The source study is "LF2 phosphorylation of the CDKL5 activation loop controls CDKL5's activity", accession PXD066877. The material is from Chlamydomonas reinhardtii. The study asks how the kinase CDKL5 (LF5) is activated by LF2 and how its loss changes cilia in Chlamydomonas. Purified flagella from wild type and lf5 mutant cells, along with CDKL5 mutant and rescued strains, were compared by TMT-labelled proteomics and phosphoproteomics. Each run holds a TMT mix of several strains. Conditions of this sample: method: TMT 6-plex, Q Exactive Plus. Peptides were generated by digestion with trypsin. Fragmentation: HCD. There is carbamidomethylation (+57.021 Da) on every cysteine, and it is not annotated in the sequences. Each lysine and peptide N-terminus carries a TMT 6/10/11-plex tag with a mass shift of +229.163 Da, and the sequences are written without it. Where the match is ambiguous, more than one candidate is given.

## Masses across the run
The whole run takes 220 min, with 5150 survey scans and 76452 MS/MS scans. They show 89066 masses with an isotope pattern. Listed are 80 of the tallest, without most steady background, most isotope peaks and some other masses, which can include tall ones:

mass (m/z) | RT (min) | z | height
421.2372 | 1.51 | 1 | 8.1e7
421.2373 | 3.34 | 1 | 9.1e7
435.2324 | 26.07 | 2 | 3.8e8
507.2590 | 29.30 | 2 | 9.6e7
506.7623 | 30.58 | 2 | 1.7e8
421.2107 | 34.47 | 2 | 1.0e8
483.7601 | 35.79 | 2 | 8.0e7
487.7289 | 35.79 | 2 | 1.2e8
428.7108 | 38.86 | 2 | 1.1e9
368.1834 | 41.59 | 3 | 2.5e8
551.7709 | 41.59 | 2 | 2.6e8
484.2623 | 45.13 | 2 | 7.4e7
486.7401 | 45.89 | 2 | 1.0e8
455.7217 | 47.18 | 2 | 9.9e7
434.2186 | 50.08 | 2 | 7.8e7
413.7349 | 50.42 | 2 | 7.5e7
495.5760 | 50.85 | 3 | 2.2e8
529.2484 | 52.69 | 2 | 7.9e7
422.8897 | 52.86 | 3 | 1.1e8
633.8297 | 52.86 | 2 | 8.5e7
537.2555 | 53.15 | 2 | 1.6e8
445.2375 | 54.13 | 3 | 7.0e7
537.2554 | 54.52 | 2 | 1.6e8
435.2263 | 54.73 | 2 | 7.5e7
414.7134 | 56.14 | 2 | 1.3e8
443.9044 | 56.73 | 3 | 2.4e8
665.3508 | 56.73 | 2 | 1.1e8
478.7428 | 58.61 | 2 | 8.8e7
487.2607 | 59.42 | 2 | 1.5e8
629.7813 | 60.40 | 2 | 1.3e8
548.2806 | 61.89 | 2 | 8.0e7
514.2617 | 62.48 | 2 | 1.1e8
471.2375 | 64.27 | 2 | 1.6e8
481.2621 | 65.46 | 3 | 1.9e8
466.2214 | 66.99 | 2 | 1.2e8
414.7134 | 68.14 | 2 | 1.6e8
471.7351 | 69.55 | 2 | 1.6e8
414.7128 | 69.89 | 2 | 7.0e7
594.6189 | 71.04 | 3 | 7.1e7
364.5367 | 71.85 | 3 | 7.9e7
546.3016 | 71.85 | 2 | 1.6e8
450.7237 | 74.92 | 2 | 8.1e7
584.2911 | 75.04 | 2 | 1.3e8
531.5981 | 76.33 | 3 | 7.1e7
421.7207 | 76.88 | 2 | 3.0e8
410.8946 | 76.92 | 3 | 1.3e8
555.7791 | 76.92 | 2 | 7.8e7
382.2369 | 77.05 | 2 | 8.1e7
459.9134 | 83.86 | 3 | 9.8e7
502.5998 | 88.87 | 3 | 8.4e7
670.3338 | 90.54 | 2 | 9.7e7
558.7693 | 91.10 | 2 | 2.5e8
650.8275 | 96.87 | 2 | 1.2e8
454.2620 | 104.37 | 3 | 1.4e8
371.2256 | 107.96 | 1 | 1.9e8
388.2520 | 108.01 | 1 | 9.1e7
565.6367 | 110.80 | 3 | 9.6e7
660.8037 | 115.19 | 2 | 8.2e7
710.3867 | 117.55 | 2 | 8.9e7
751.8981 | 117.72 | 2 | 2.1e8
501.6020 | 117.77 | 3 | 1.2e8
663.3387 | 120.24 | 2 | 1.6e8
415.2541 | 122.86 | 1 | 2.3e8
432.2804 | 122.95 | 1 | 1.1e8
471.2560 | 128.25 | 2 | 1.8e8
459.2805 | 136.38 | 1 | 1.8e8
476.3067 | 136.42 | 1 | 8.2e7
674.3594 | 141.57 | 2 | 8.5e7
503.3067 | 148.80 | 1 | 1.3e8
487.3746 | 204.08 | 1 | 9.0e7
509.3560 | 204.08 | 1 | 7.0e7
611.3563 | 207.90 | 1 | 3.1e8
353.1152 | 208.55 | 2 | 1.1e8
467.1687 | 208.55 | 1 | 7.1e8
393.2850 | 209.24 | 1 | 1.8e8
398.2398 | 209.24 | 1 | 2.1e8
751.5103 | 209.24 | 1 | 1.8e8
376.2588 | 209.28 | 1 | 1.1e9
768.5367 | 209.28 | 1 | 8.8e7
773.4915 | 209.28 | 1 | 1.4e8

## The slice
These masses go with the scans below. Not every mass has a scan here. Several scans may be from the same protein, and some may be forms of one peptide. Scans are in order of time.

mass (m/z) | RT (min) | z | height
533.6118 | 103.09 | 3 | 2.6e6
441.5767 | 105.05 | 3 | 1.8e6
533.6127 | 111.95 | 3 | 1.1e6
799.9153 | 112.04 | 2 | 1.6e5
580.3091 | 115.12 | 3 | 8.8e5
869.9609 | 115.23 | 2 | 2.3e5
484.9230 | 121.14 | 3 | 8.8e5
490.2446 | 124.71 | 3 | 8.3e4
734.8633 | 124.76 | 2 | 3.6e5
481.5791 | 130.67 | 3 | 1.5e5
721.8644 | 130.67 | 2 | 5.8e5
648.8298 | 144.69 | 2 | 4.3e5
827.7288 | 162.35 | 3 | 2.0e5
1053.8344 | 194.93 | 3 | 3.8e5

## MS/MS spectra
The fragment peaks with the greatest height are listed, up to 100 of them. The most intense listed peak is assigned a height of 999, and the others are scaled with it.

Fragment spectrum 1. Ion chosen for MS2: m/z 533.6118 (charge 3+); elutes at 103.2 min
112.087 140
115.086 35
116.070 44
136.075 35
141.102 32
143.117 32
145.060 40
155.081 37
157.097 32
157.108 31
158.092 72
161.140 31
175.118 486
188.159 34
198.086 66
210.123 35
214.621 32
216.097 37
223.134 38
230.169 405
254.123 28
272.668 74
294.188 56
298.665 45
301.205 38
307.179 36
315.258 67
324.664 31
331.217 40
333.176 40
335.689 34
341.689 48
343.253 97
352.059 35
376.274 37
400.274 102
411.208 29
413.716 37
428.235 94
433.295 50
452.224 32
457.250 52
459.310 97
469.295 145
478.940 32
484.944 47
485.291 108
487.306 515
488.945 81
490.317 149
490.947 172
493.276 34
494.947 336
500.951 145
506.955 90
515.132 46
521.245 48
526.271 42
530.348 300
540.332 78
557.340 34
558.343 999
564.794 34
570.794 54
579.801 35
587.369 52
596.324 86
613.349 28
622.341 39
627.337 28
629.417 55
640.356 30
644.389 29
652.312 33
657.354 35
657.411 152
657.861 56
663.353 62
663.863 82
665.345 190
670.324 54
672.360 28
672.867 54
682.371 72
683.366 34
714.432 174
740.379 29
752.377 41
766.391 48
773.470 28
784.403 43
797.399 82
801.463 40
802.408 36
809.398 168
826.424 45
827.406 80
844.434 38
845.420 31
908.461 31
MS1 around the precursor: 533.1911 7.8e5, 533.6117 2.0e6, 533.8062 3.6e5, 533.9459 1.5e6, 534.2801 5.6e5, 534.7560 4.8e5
Peak labels: 175.118: y1 | 331.217: y2 | 223.134: y3^2+ | 272.668: y4^2+ | 521.245: y9^2+ | 343.253: b1 | 400.274: b2 | 487.306: b3 | 558.343: b4 | 657.411: b5 | 714.432: b6 | 801.463: b7 | 157.108: y1-H2O | 158.092: y1-NH3 | 428.235: y3-NH3 | 214.621: y3-NH3^2+ | 613.349: y5-H3PO4 | 307.179: y5-H3PO4^2+ | 844.434: y8-H3PO4 | 579.801: y12-H3PO4^2+ | 469.295: b3-H2O | 540.332: b4-H2O | 663.863: b12-H3PO4^2+ | 315.258: a1 | 459.310: a3 | 530.348: a4 | 629.417: a5 | 773.470: a7 | 500.951: p-H3PO4^3+ | 145.060: internal GS | 157.097: internal VG | 198.086: internal GSA-H2O | 216.097: internal GSA | 112.087: immonium R-NH3 | 230.169: cleaved tag
Putative IDs:
  LGSAVGSSS[Phospho]VNRR, 95%
  LGSAVGSS[Phospho]SVNRR, 5%
Source protein: EF-hand domain-containing protein (CHLRE_03g144607v5, A0A2K3DV58)

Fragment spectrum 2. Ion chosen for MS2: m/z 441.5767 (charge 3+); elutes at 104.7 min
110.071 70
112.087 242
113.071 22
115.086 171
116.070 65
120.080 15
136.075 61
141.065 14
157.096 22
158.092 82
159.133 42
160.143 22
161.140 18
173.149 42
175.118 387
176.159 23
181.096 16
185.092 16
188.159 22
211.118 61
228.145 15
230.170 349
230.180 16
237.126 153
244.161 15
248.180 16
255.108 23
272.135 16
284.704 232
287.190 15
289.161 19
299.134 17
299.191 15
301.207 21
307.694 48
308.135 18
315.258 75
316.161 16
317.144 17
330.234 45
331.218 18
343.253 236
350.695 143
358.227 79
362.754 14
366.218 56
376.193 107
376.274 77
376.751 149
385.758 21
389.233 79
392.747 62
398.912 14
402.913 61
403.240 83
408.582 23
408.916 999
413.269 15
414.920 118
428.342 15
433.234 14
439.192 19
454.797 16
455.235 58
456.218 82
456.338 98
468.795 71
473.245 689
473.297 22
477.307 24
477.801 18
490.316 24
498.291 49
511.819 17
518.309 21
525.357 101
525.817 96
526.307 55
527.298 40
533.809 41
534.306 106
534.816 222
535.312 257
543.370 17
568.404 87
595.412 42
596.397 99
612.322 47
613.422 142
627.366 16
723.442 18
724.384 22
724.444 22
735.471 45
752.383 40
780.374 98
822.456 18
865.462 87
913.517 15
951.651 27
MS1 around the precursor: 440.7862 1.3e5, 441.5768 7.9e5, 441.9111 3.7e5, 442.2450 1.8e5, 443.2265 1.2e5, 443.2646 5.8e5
Peak labels: 175.118: y1 | 289.161: y2 | 376.193: y3 | 473.245: y4 | 237.126: y4^2+ | 350.695: y6^2+ | 343.253: b1 | 456.338: b2 | 158.092: y1-NH3 | 272.135: y2-NH3 | 455.235: y4-H2O | 456.218: y4-NH3 | 612.322: y5-NH3 | 525.357: b3-H3PO4 | 596.397: b4-H3PO4 | 376.751: b5-H3PO4^2+ | 468.795: b7-H3PO4^2+ | 525.817: b8-H3PO4^2+ | 315.258: a1 | 428.342: a2 | 408.916: p-H3PO4^3+ | 157.096: internal PS-CO | 185.092: internal PS | 228.145: internal AR | 299.134: internal PSN | 112.087: immonium R-NH3 | 230.170: cleaved tag
Putative IDs:
  LIS[Phospho]ARPSNR, 99%
Source protein: EF-hand domain-containing protein (CHLRE_03g144607v5, A0A2K3DV58)

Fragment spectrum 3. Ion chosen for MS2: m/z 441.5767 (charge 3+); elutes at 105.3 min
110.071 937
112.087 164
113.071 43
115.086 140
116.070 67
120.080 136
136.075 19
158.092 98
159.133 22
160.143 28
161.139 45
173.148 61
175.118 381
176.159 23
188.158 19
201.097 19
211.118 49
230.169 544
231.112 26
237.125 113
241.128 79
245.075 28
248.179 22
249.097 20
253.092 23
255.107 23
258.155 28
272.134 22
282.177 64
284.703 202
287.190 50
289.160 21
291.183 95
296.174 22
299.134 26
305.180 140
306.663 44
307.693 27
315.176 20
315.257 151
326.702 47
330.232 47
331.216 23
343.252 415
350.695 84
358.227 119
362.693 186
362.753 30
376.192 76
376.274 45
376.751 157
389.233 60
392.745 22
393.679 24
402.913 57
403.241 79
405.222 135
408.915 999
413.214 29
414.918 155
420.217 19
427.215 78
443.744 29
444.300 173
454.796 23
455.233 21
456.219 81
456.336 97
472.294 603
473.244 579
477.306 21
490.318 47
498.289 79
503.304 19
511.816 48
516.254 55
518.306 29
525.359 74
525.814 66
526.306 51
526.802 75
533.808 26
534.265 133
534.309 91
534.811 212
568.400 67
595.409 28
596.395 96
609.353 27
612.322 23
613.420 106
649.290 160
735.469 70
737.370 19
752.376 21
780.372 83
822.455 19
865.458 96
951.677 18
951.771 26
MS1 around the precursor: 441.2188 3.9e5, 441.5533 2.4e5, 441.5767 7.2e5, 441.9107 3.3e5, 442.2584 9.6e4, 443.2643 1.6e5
The same precursor as scan 2. Shared peaks include that scan's b1, b2, y1, y2, y3, y4, y4^2+ and y6^2+.
Peak labels: 175.118: y1 | 289.160: y2 | 376.192: y3 | 473.244: y4 | 237.125: y4^2+ | 315.176: y5^2+ | 350.695: y6^2+ | 343.252: b1 | 456.336: b2 | 158.092: y1-NH3 | 272.134: y2-NH3 | 455.233: y4-H2O | 456.219: y4-NH3 | 612.322: y5-NH3 | 306.663: y5-NH3^2+ | 525.359: b3-H3PO4 | 596.395: b4-H3PO4 | 376.751: b5-H3PO4^2+ | 525.814: b8-H3PO4^2+ | 315.257: a1 | 408.915: p-H3PO4^3+ | 299.134: internal PSN | 112.087: immonium R-NH3 | 230.169: cleaved tag
Putative IDs:
  LIS[Phospho]ARPSNR, 99%
Source protein: EF-hand domain-containing protein (CHLRE_03g144607v5, A0A2K3DV58)

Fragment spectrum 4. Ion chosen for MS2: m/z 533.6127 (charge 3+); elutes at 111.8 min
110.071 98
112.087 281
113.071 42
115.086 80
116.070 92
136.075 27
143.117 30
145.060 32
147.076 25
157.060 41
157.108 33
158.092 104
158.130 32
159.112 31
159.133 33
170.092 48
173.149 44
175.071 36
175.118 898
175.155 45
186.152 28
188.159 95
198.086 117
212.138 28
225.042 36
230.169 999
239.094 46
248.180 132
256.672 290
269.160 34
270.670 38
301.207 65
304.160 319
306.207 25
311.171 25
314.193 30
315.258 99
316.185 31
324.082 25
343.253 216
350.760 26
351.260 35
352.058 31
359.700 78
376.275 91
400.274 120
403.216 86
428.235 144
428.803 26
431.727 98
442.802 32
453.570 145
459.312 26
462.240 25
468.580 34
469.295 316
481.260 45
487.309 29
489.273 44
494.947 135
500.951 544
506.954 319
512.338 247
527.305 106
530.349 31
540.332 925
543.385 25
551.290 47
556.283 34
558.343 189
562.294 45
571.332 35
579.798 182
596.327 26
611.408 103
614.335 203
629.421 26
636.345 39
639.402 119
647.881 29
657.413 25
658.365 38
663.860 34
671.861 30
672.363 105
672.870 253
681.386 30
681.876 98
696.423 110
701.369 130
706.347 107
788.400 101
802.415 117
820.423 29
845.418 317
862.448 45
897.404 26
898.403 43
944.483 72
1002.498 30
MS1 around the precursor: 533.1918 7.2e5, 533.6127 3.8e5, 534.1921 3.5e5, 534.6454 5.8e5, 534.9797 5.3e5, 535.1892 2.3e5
The same precursor as scan 1, but 9 min later. A modification may sit on another residue here, which would move the fragments between the two sites. Shared peaks include scan 1's b1, b2 and y1.
Peak labels: 175.118: y1 | 316.185: y5^2+ | 359.700: y6^2+ | 403.216: y7^2+ | 862.448: y8 | 431.727: y8^2+ | 481.260: y9^2+ | 343.253: b1 | 400.274: b2 | 157.108: y1-H2O | 158.092: y1-NH3 | 314.193: y2-NH3 | 428.235: y3-NH3 | 527.305: y4-NH3 | 614.335: y5-NH3 | 701.369: y6-NH3 | 788.400: y7-NH3 | 845.418: y8-NH3 | 944.483: y9-NH3 | 551.290: y11-H3PO4^2+ | 579.798: y12-H3PO4^2+ | 469.295: b3-H3PO4 | 540.332: b4-H3PO4 | 639.402: b5-H3PO4 | 696.423: b6-H3PO4 | 315.258: a1 | 500.951: p-H3PO4^3+ | 145.060: internal GS | 147.076: internal SS-CO | 157.060: internal SS-H2O | 175.071: internal SS | 112.087: immonium R-NH3 | 230.169: cleaved tag
Putative IDs:
  LGS[Phospho]AVGSSSVNRR, 99%
Source protein: EF-hand domain-containing protein (CHLRE_03g144607v5, A0A2K3DV58)

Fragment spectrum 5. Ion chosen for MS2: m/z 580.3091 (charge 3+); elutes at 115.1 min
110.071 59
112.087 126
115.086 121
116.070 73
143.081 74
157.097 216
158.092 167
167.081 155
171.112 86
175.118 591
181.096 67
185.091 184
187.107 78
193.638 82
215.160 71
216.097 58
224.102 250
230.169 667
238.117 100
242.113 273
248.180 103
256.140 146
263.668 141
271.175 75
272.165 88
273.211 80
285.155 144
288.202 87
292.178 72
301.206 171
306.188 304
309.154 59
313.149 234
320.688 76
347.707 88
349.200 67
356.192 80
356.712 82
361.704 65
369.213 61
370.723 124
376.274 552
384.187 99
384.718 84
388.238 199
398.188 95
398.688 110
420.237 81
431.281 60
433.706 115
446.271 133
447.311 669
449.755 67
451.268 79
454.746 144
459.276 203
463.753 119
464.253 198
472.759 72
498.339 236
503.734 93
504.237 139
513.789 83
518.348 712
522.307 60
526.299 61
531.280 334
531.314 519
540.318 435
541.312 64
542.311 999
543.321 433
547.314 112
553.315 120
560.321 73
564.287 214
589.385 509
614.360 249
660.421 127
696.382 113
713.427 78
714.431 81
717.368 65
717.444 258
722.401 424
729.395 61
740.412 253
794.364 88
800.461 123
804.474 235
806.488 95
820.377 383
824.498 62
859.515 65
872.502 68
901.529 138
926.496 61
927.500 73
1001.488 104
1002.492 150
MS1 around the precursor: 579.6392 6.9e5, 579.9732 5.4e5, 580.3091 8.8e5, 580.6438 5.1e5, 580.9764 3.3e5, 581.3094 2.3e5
Peak labels: 376.274: y1 | 447.311: y2 | 518.348: y3 | 589.385: y4 | 660.421: y5 | 717.444: y6 | 804.474: y7 | 901.529: y8 | 451.268: y8^2+ | 301.206: b1 | 388.238: b2 | 459.276: b3 | 560.321: b4 | 541.312: y10-H3PO4^2+ | 542.311: b4-H2O | 740.412: b6-H3PO4 | 820.377: b6-H2O | 273.211: a1 | 431.281: a3 | 216.097: internal SGA | 224.102: internal PSG-H2O | 242.113: internal PSG | 285.155: internal AAAA | 313.149: internal PSGA | 384.187: internal PSGAA | 230.169: cleaved tag
Putative IDs:
  ASATPT[Phospho]PSGAAAAK, 55%
  ASAT[Phospho]PTPSGAAAAK, 45%
Source protein: EF-hand domain-containing protein (CHLRE_03g144607v5, A0A2K3DV58)

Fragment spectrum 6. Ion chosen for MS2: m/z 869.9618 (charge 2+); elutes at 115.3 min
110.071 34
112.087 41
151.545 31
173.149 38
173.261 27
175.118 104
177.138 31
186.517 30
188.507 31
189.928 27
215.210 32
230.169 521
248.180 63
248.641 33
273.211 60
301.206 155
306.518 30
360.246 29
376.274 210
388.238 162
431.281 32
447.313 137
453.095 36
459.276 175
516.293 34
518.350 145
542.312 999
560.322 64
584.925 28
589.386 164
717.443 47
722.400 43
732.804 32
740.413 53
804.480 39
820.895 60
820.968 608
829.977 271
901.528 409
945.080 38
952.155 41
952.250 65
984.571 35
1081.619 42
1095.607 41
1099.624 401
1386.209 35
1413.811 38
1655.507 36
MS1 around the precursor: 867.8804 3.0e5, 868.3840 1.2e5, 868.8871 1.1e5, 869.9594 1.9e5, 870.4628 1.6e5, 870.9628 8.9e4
Peak labels: 376.274: y1 | 447.313: y2 | 518.350: y3 | 589.386: y4 | 717.443: y6 | 804.480: y7 | 901.528: y8 | 1099.624: y10 | 301.206: b1 | 388.238: b2 | 459.276: b3 | 984.571: y9-H2O | 1081.619: y10-H2O | 542.312: b4-H3PO4 | 740.413: b6-H3PO4 | 273.211: a1 | 360.246: a2 | 431.281: a3 | 820.968: p-H3PO4^2+ | 230.169: cleaved tag
Putative IDs:
  ASAT[Phospho]PTPSGAAAAK, 55%
  ASATPT[Phospho]PSGAAAAK, 45%
Source protein: EF-hand domain-containing protein (CHLRE_03g144607v5, A0A2K3DV58)

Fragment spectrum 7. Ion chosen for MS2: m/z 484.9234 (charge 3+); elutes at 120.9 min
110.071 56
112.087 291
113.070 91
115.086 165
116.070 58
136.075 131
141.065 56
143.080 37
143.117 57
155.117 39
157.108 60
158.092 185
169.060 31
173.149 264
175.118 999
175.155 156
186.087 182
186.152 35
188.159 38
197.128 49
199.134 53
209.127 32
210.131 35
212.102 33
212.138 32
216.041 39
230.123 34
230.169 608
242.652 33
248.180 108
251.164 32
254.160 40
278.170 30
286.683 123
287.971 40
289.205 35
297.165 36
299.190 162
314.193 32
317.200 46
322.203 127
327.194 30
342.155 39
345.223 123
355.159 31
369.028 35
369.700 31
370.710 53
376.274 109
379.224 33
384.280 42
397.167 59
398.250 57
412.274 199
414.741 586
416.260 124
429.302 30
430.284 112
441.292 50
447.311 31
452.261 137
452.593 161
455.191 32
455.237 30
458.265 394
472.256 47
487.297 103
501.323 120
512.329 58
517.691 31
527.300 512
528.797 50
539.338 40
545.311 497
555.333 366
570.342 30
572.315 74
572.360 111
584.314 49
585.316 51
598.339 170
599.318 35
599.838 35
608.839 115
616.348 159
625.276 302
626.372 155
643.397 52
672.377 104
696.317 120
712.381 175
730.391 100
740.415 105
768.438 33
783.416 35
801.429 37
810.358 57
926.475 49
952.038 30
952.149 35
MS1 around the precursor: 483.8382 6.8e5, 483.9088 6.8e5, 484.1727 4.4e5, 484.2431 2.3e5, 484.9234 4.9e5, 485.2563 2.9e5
Peak labels: 175.118: y1 | 501.323: y4 | 251.164: y4^2+ | 572.360: y5 | 286.683: y5^2+ | 643.397: y6 | 322.203: y6^2+ | 379.224: y7^2+ | 414.741: y8^2+ | 472.256: y9^2+ | 528.797: y10^2+ | 397.167: b1 | 625.276: b3 | 696.317: b4 | 810.358: b5 | 157.108: y1-H2O | 158.092: y1-NH3 | 314.193: y2-NH3 | 242.652: y4-NH3^2+ | 555.333: y5-NH3 | 278.170: y5-NH3^2+ | 626.372: y6-NH3 | 740.415: y7-NH3 | 370.710: y7-NH3^2+ | 926.475: y9-NH3 | 412.274: b2-H3PO4 | 527.300: b3-H3PO4 | 598.339: b4-H3PO4 | 712.381: b5-H3PO4 | 783.416: b6-H3PO4 | 452.261: p-H3PO4^3+ | 115.086: internal AA-CO | 143.080: internal AA | 186.087: internal AN | 398.250: internal AGLR | 112.087: immonium R-NH3 | 230.169: cleaved tag | 452.593: p-H3PO4^3+ iso1
Putative IDs:
  S[Phospho]LDANAAGLRR, 99%
Source protein: EF-hand domain-containing protein (CHLRE_03g144607v5, A0A2K3DV58)

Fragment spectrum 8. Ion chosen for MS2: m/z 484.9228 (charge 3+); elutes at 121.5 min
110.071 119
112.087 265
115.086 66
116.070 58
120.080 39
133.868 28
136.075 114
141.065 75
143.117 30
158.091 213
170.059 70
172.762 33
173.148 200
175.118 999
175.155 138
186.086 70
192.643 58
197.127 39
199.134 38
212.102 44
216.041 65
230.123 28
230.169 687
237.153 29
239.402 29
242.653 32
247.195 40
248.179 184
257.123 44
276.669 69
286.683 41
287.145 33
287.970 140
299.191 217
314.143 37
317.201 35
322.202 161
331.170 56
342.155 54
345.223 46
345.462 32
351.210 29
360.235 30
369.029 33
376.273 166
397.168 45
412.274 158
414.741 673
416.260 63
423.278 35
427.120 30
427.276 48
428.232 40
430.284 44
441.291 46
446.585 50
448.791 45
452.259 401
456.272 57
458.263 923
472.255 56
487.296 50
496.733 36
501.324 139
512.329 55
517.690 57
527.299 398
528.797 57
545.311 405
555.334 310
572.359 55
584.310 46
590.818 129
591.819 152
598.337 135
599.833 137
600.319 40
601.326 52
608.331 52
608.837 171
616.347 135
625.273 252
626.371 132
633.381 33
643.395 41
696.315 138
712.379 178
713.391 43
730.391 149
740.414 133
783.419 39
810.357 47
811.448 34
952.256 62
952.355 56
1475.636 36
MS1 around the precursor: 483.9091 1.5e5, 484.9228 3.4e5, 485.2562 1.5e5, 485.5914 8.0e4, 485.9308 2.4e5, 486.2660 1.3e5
Same precursor as scan 7. Recurring here: that scan's y4, y5, y5^2+, y6, y6^2+, y8^2+, y9^2+ and y10^2+.
Peak labels: 175.118: y1 | 501.324: y4 | 572.359: y5 | 286.683: y5^2+ | 643.395: y6 | 322.202: y6^2+ | 414.741: y8^2+ | 472.255: y9^2+ | 528.797: y10^2+ | 397.168: b1 | 625.273: b3 | 696.315: b4 | 810.357: b5 | 158.091: y1-NH3 | 427.276: y3-NH3 | 242.653: y4-NH3^2+ | 555.334: y5-NH3 | 626.371: y6-NH3 | 740.414: y7-NH3 | 811.448: y8-NH3 | 412.274: b2-H3PO4 | 527.299: b3-H3PO4 | 598.337: b4-H3PO4 | 712.379: b5-H3PO4 | 783.419: b6-H3PO4 | 452.259: p-H3PO4^3+ | 186.086: internal AN | 257.123: internal ANA | 314.143: internal NAAG | 112.087: immonium R-NH3 | 230.169: cleaved tag
Putative IDs:
  S[Phospho]LDANAAGLRR, 99%
Source protein: EF-hand domain-containing protein (CHLRE_03g144607v5, A0A2K3DV58)

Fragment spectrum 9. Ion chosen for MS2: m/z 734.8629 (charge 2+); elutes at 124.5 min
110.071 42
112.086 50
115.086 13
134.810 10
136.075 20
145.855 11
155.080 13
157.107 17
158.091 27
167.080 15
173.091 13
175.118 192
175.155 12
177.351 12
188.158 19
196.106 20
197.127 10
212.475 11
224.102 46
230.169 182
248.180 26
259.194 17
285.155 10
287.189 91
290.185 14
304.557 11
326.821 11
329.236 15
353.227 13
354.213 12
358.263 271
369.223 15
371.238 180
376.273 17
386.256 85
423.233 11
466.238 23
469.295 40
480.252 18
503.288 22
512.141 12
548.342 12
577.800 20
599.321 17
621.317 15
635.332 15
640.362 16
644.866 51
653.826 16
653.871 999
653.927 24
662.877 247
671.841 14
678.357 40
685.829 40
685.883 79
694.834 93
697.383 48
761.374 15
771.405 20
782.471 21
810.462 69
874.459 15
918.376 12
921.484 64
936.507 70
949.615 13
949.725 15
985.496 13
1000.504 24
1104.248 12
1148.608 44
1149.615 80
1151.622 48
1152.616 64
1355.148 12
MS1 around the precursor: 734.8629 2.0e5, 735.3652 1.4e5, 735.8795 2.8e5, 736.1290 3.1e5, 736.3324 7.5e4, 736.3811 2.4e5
Peak labels: 175.118: y1 | 371.238: y3 | 287.189: b1 | 386.256: b2 | 761.374: b7 | 874.459: b8 | 157.107: y1-H2O | 158.091: y1-NH3 | 353.227: y3-H2O | 354.213: y3-NH3 | 469.295: b3-CH4SO | 697.383: b7-CH4SO | 810.462: b8-CH4SO | 1000.504: b10-H3PO4 | 259.194: a1 | 358.263: a2 | 285.155: internal GGGL | 112.086: immonium R-NH3 | 230.169: cleaved tag
Putative IDs:
  GVM[Oxidation]GGGGLGS[Phospho]PVR, 99%
Source protein: EF-hand domain-containing protein (CHLRE_03g144607v5, A0A2K3DV58)

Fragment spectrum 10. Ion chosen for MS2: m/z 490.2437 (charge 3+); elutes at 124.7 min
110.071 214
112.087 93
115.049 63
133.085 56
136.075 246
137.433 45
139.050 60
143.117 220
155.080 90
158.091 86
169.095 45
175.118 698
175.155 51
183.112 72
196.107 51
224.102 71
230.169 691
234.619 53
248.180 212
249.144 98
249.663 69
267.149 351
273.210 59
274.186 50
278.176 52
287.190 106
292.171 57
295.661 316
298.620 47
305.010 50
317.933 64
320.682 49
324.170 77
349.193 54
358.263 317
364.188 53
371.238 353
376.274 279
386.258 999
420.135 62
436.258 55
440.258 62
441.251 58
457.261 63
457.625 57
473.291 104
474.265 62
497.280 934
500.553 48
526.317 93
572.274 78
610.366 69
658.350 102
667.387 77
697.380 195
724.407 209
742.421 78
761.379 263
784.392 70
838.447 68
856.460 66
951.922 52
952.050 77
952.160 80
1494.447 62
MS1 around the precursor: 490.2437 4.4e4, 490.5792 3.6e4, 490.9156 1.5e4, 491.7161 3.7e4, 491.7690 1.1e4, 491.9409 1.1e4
The same neutral mass as scan 9, in a different charge state and at about the same time. Recurring here: scan 9's b1, b2, b7, y1 and y3.
Peak labels: 175.118: y1 | 274.186: y2 | 371.238: y3 | 287.190: b1 | 386.258: b2 | 761.379: b7 | 158.091: y1-NH3 | 440.258: y4-H3PO4 | 497.280: y5-H3PO4 | 249.144: y5-H3PO4^2+ | 610.366: y6-H3PO4 | 667.387: y7-H3PO4 | 724.407: y8-H3PO4 | 838.447: y10-H3PO4 | 526.317: b4-CH4SO | 697.380: b7-CH4SO | 358.263: a2 | 115.049: internal GG | 112.087: immonium R-NH3 | 230.169: cleaved tag
Putative IDs:
  GVM[Oxidation]GGGGLGS[Phospho]PVR, 99%
Source protein: EF-hand domain-containing protein (CHLRE_03g144607v5, A0A2K3DV58)

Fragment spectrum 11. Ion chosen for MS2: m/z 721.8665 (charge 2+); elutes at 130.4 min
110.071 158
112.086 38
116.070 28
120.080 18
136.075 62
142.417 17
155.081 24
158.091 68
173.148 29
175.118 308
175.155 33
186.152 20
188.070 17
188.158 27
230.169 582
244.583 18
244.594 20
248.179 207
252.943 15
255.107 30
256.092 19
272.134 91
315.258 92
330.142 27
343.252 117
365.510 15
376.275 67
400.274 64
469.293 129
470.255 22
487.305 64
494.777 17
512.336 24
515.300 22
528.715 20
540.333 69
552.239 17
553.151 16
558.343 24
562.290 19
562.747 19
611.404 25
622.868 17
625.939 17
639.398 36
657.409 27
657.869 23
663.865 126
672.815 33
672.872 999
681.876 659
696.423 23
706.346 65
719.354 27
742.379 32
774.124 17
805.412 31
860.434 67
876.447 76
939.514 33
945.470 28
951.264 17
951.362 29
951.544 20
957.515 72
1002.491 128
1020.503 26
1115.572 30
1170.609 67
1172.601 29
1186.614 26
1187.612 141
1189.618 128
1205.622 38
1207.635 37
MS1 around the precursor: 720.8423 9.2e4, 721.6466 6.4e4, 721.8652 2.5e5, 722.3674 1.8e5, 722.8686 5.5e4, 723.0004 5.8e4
Relative to scan 1, the neutral mass is about 156.10 Da lighter. Shared peaks include scan 1's b1, b2 and y1.
Peak labels: 175.118: y1 | 562.290: y5 | 706.346: y7 | 805.412: y8 | 876.447: y9 | 343.252: b1 | 400.274: b2 | 158.091: y1-NH3 | 272.134: y2-NH3 | 945.470: y10-H3PO4 | 1002.491: y11-H3PO4 | 469.293: b3-H3PO4 | 540.333: b4-H3PO4 | 639.398: b5-H3PO4 | 696.423: b6-H3PO4 | 957.515: b9-H3PO4 | 315.258: a1 | 672.872: p-H3PO4^2+ | 112.086: immonium R-NH3 | 230.169: cleaved tag
Putative IDs:
  LGS[Phospho]AVGSSSVNR, 99%
Source protein: EF-hand domain-containing protein (CHLRE_03g144607v5, A0A2K3DV58)

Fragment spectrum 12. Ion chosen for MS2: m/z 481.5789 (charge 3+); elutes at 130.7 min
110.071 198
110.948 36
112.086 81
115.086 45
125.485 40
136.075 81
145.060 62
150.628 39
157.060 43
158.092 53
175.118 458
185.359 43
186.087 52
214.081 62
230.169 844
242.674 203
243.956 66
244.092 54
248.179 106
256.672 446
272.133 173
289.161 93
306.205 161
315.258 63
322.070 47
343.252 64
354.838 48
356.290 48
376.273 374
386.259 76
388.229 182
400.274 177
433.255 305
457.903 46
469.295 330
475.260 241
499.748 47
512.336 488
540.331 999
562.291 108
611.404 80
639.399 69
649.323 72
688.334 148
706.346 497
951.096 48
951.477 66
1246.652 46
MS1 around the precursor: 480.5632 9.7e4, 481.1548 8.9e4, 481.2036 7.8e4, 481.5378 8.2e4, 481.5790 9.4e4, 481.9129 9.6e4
The same neutral mass as scan 11, in a different charge state and at about the same time. Recurring here: scan 11's b1, b2, y1, y5 and y7.
Peak labels: 175.118: y1 | 289.161: y2 | 388.229: y3 | 475.260: y4 | 562.291: y5 | 649.323: y6 | 706.346: y7 | 343.252: b1 | 400.274: b2 | 158.092: y1-NH3 | 272.133: y2-NH3 | 688.334: y7-H2O | 469.295: b3-H3PO4 | 540.331: b4-H3PO4 | 639.399: b5-H3PO4 | 315.258: a1 | 145.060: internal GS | 112.086: immonium R-NH3 | 230.169: cleaved tag
Putative IDs:
  LGS[Phospho]AVGSSSVNR, 99%
Source protein: EF-hand domain-containing protein (CHLRE_03g144607v5, A0A2K3DV58)

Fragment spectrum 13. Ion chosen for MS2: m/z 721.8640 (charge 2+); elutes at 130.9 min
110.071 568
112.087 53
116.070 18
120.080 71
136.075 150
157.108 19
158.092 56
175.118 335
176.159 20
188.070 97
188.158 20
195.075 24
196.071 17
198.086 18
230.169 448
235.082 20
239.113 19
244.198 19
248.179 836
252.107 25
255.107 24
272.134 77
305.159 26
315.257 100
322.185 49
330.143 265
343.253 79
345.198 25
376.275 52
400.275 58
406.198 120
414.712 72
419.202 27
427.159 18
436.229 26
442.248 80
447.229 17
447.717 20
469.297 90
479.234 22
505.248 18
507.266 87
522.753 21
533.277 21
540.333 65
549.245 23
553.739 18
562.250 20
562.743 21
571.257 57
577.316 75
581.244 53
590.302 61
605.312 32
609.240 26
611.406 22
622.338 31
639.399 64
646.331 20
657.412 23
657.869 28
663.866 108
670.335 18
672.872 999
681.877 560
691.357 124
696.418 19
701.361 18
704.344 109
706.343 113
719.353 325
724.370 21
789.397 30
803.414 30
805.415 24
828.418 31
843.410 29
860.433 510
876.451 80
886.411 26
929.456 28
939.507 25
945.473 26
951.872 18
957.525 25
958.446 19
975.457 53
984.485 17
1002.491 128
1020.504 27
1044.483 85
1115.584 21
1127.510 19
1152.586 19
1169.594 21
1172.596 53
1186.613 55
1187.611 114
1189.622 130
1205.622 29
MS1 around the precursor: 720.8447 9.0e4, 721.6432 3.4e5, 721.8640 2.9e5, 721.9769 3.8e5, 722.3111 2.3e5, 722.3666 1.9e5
Same neutral mass as scan 12, at another charge and at about the same time. Recurring here: that scan's b1, b2, y1 and y7.
Peak labels: 175.118: y1 | 706.343: y7 | 805.415: y8 | 876.451: y9 | 343.253: b1 | 400.275: b2 | 157.108: y1-H2O | 158.092: y1-NH3 | 272.134: y2-NH3 | 945.473: y10-H3PO4 | 1002.491: y11-H3PO4 | 469.297: b3-H3PO4 | 540.333: b4-H3PO4 | 639.399: b5-H3PO4 | 696.418: b6-H3PO4 | 957.525: b9-H3PO4 | 315.257: a1 | 672.872: p-H3PO4^2+ | 112.087: immonium R-NH3 | 230.169: cleaved tag
Putative IDs:
  LGS[Phospho]AVGSSSVNR, 99%
Source protein: EF-hand domain-containing protein (CHLRE_03g144607v5, A0A2K3DV58)

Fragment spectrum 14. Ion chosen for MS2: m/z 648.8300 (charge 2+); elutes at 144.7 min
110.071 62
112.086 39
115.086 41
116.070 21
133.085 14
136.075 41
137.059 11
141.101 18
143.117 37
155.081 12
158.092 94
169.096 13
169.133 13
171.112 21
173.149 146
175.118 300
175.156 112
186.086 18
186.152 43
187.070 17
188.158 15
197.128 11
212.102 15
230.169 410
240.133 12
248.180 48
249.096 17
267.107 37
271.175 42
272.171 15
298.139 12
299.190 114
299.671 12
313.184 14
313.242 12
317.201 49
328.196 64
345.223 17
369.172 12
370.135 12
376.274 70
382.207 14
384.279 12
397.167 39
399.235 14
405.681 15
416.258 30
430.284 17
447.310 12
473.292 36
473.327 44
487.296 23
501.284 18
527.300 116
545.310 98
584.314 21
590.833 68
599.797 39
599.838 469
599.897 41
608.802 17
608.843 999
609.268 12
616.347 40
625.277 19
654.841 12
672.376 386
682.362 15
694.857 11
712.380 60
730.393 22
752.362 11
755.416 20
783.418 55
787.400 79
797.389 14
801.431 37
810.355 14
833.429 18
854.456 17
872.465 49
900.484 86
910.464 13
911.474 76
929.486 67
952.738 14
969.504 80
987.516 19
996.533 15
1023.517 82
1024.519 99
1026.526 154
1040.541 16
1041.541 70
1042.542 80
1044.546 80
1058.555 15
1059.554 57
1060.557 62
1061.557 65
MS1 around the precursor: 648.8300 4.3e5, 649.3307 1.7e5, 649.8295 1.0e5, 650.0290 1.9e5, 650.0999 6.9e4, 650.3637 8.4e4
Against scan 8, this peptide measures about 156.10 Da lighter. Recurring here: scan 8's b1, b3, b5 and y1. Shifted by that mass: scan 8's y4 to 345.223 (y3 here), y5 to 416.258 (y4 here), y6 to 487.296 (y5 here).
Peak labels: 175.118: y1 | 345.223: y3 | 416.258: y4 | 487.296: y5 | 672.376: y7 | 787.400: y8 | 900.484: y9 | 397.167: b1 | 625.277: b3 | 810.355: b5 | 158.092: y1-NH3 | 271.175: y2-NH3 | 328.196: y3-NH3 | 399.235: y4-NH3 | 584.314: y6-NH3 | 527.300: b3-H3PO4 | 712.380: b5-H3PO4 | 783.418: b6-H3PO4 | 854.456: b7-H3PO4 | 911.474: b8-H3PO4 | 369.172: a1 | 599.838: p-H3PO4^2+ | 313.184: internal AAGL | 112.086: immonium R-NH3 | 230.169: cleaved tag
Putative IDs:
  S[Phospho]LDANAAGLR, 99%
Source protein: EF-hand domain-containing protein (CHLRE_03g144607v5, A0A2K3DV58)

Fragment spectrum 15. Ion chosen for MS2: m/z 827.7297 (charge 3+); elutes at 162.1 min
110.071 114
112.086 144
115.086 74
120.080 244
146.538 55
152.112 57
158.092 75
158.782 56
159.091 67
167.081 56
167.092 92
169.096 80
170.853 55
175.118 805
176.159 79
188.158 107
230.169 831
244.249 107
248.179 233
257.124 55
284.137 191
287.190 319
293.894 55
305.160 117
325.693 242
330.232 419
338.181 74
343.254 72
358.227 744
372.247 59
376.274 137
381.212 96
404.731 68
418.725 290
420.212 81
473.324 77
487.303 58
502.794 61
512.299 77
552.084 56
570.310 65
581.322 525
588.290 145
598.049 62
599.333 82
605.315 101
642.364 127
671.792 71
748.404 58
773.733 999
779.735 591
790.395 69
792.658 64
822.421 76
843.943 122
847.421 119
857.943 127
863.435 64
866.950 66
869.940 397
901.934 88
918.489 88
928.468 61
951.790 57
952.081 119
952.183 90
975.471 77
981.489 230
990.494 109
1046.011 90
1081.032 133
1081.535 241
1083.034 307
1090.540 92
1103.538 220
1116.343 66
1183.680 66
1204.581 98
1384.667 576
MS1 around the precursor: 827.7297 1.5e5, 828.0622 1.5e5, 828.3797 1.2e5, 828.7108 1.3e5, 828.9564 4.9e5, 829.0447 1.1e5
Peak labels: 175.118: y1 | 605.315: y4 | 790.395: y7 | 847.421: y8 | 975.471: y9 | 1103.538: y10 | 1204.581: y11 | 901.934: y16^2+ | 287.190: b1 | 358.227: b2 | 512.299: b4 | 158.092: y1-NH3 | 305.160: y2-NH3 | 588.290: y4-NH3 | 1384.667: y13-CH4SO | 869.940: y16-CH4SO^2+ | 581.322: b5-H3PO4 | 330.232: a2 | 112.086: immonium R-NH3 | 120.080: immonium F | 159.091: immonium W | 230.169: cleaved tag
Putative IDs:
  GAPGS[Phospho]PTRPM[Oxidation]TQQGGGAPWFR, 85%
  GAPGSPT[Phospho]RPM[Oxidation]TQQGGGAPWFR, 10%
Source protein: EF-hand domain-containing protein (CHLRE_03g144607v5, A0A2K3DV58)

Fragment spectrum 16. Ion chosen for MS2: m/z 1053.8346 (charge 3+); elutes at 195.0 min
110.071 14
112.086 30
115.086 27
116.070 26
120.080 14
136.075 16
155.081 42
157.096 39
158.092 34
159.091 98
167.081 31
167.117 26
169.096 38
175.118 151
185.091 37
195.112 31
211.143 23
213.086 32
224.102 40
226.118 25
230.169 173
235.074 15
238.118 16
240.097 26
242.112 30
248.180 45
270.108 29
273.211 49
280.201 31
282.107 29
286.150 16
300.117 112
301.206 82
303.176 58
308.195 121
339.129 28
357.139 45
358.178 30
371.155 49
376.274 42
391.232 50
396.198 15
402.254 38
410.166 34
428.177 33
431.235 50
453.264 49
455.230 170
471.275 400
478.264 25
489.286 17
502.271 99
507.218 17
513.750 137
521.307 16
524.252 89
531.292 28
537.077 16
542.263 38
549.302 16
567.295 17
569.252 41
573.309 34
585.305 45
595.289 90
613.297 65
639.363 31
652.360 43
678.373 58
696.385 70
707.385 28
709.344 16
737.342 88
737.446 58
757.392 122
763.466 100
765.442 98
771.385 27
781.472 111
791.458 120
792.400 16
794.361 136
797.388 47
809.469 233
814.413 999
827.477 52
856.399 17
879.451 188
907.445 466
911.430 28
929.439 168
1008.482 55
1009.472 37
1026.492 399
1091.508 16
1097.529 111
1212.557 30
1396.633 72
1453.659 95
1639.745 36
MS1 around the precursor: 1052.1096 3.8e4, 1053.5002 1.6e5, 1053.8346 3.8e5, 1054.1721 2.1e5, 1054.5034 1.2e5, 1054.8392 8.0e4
Peak labels: 175.118: y1 | 303.176: y2 | 431.235: y3 | 502.271: y4 | 573.309: y5 | 757.392: y7 | 814.413: y8 | 929.439: y9 | 1026.492: y10 | 513.750: y10^2+ | 1097.529: y11 | 1212.557: y12 | 1396.633: y14 | 1453.659: y15 | 1639.745: y16 | 301.206: b1 | 402.254: b2 | 569.252: b3 | 737.342: b5 | 794.361: b6 | 907.445: b7 | 158.092: y1-NH3 | 286.150: y2-NH3 | 797.388: y8-NH3 | 911.430: y9-H2O | 1008.482: y10-H2O | 1009.472: y10-NH3 | 471.275: b3-H3PO4 | 639.363: b5-H3PO4 | 696.385: b6-H3PO4 | 809.469: b7-H3PO4 | 273.211: a1 | 709.344: a5 | 879.451: a7 | 155.081: internal GP | 157.096: internal PS-CO | 167.081: internal PS-H2O | 167.117: internal PP-CO | 169.096: internal PA | 185.091: internal PS | 195.112: internal PP | 211.143: internal LP | 213.086: internal PN[Deamidated] | 224.102: internal GPS-H2O | 226.118: internal PAG | 235.074: internal M[Oxidation]S | 242.112: internal GPS | 270.108: internal PN[Deamidated]G | 282.107: internal PSD-H2O | 300.117: internal PSD | 308.195: internal LPP | 357.139: internal GPSD | 358.178: internal PLM[Oxidation] | 371.155: internal PSDA | 455.230: internal PPLM[Oxidation] | 542.263: internal PPLM[Oxidation]S | 613.297: internal PPLM[Oxidation]SA | 112.086: immonium R-NH3 | 159.091: immonium W | 230.169: cleaved tag
Putative IDs:
  ATS[Phospho]PAGLPPLM[Oxidation]SAWGPSDAPN[Deamidated]GPSAAQQR selected as M+1, 90%
Source protein: EF-hand domain-containing protein (CHLRE_03g144607v5, A0A2K3DV58)

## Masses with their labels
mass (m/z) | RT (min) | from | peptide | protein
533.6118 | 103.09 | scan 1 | LGSAVGSSS[Phospho]VNRR (site uncertain) | EF-hand domain-containing protein (A0A2K3DV58)
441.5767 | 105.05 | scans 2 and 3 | LIS[Phospho]ARPSNR | EF-hand domain-containing protein (A0A2K3DV58)
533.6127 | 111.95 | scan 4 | LGS[Phospho]AVGSSSVNRR | EF-hand domain-containing protein (A0A2K3DV58)
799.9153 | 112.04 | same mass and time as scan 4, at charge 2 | LGS[Phospho]AVGSSSVNRR | EF-hand domain-containing protein (A0A2K3DV58)
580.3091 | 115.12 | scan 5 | ASATPT[Phospho]PSGAAAAK (site uncertain) | EF-hand domain-containing protein (A0A2K3DV58)
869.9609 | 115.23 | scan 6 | ASAT[Phospho]PTPSGAAAAK (site uncertain) | EF-hand domain-containing protein (A0A2K3DV58)
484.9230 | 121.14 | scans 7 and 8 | S[Phospho]LDANAAGLRR | EF-hand domain-containing protein (A0A2K3DV58)
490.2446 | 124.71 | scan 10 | GVM[Oxidation]GGGGLGS[Phospho]PVR | EF-hand domain-containing protein (A0A2K3DV58)
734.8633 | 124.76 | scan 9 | GVM[Oxidation]GGGGLGS[Phospho]PVR | EF-hand domain-containing protein (A0A2K3DV58)
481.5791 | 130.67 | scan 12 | LGS[Phospho]AVGSSSVNR | EF-hand domain-containing protein (A0A2K3DV58)
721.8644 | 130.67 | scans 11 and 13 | LGS[Phospho]AVGSSSVNR | EF-hand domain-containing protein (A0A2K3DV58)
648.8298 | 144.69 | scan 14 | S[Phospho]LDANAAGLR | EF-hand domain-containing protein (A0A2K3DV58)
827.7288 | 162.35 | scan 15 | GAPGS[Phospho]PTRPM[Oxidation]TQQGGGAPWFR (site uncertain) | EF-hand domain-containing protein (A0A2K3DV58)
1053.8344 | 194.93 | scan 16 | ATS[Phospho]PAGLPPLM[Oxidation]SAWGPSDAPN[Deamidated]GPSAAQQR selected as M+1 | EF-hand domain-containing protein (A0A2K3DV58)

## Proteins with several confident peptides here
- Scans 1, 2, 3, 4, 5, 6, 7, 8, 9, 10, 11, 12, 13, 14, 15 and 16: 9 peptides of EF-hand domain-containing protein (CHLRE_03g144607v5, A0A2K3DV58). These scans cover residues 8-18, 79-107, 258-291, 473-481, 1067-1080 and 1850-1862 of its 1933 residues.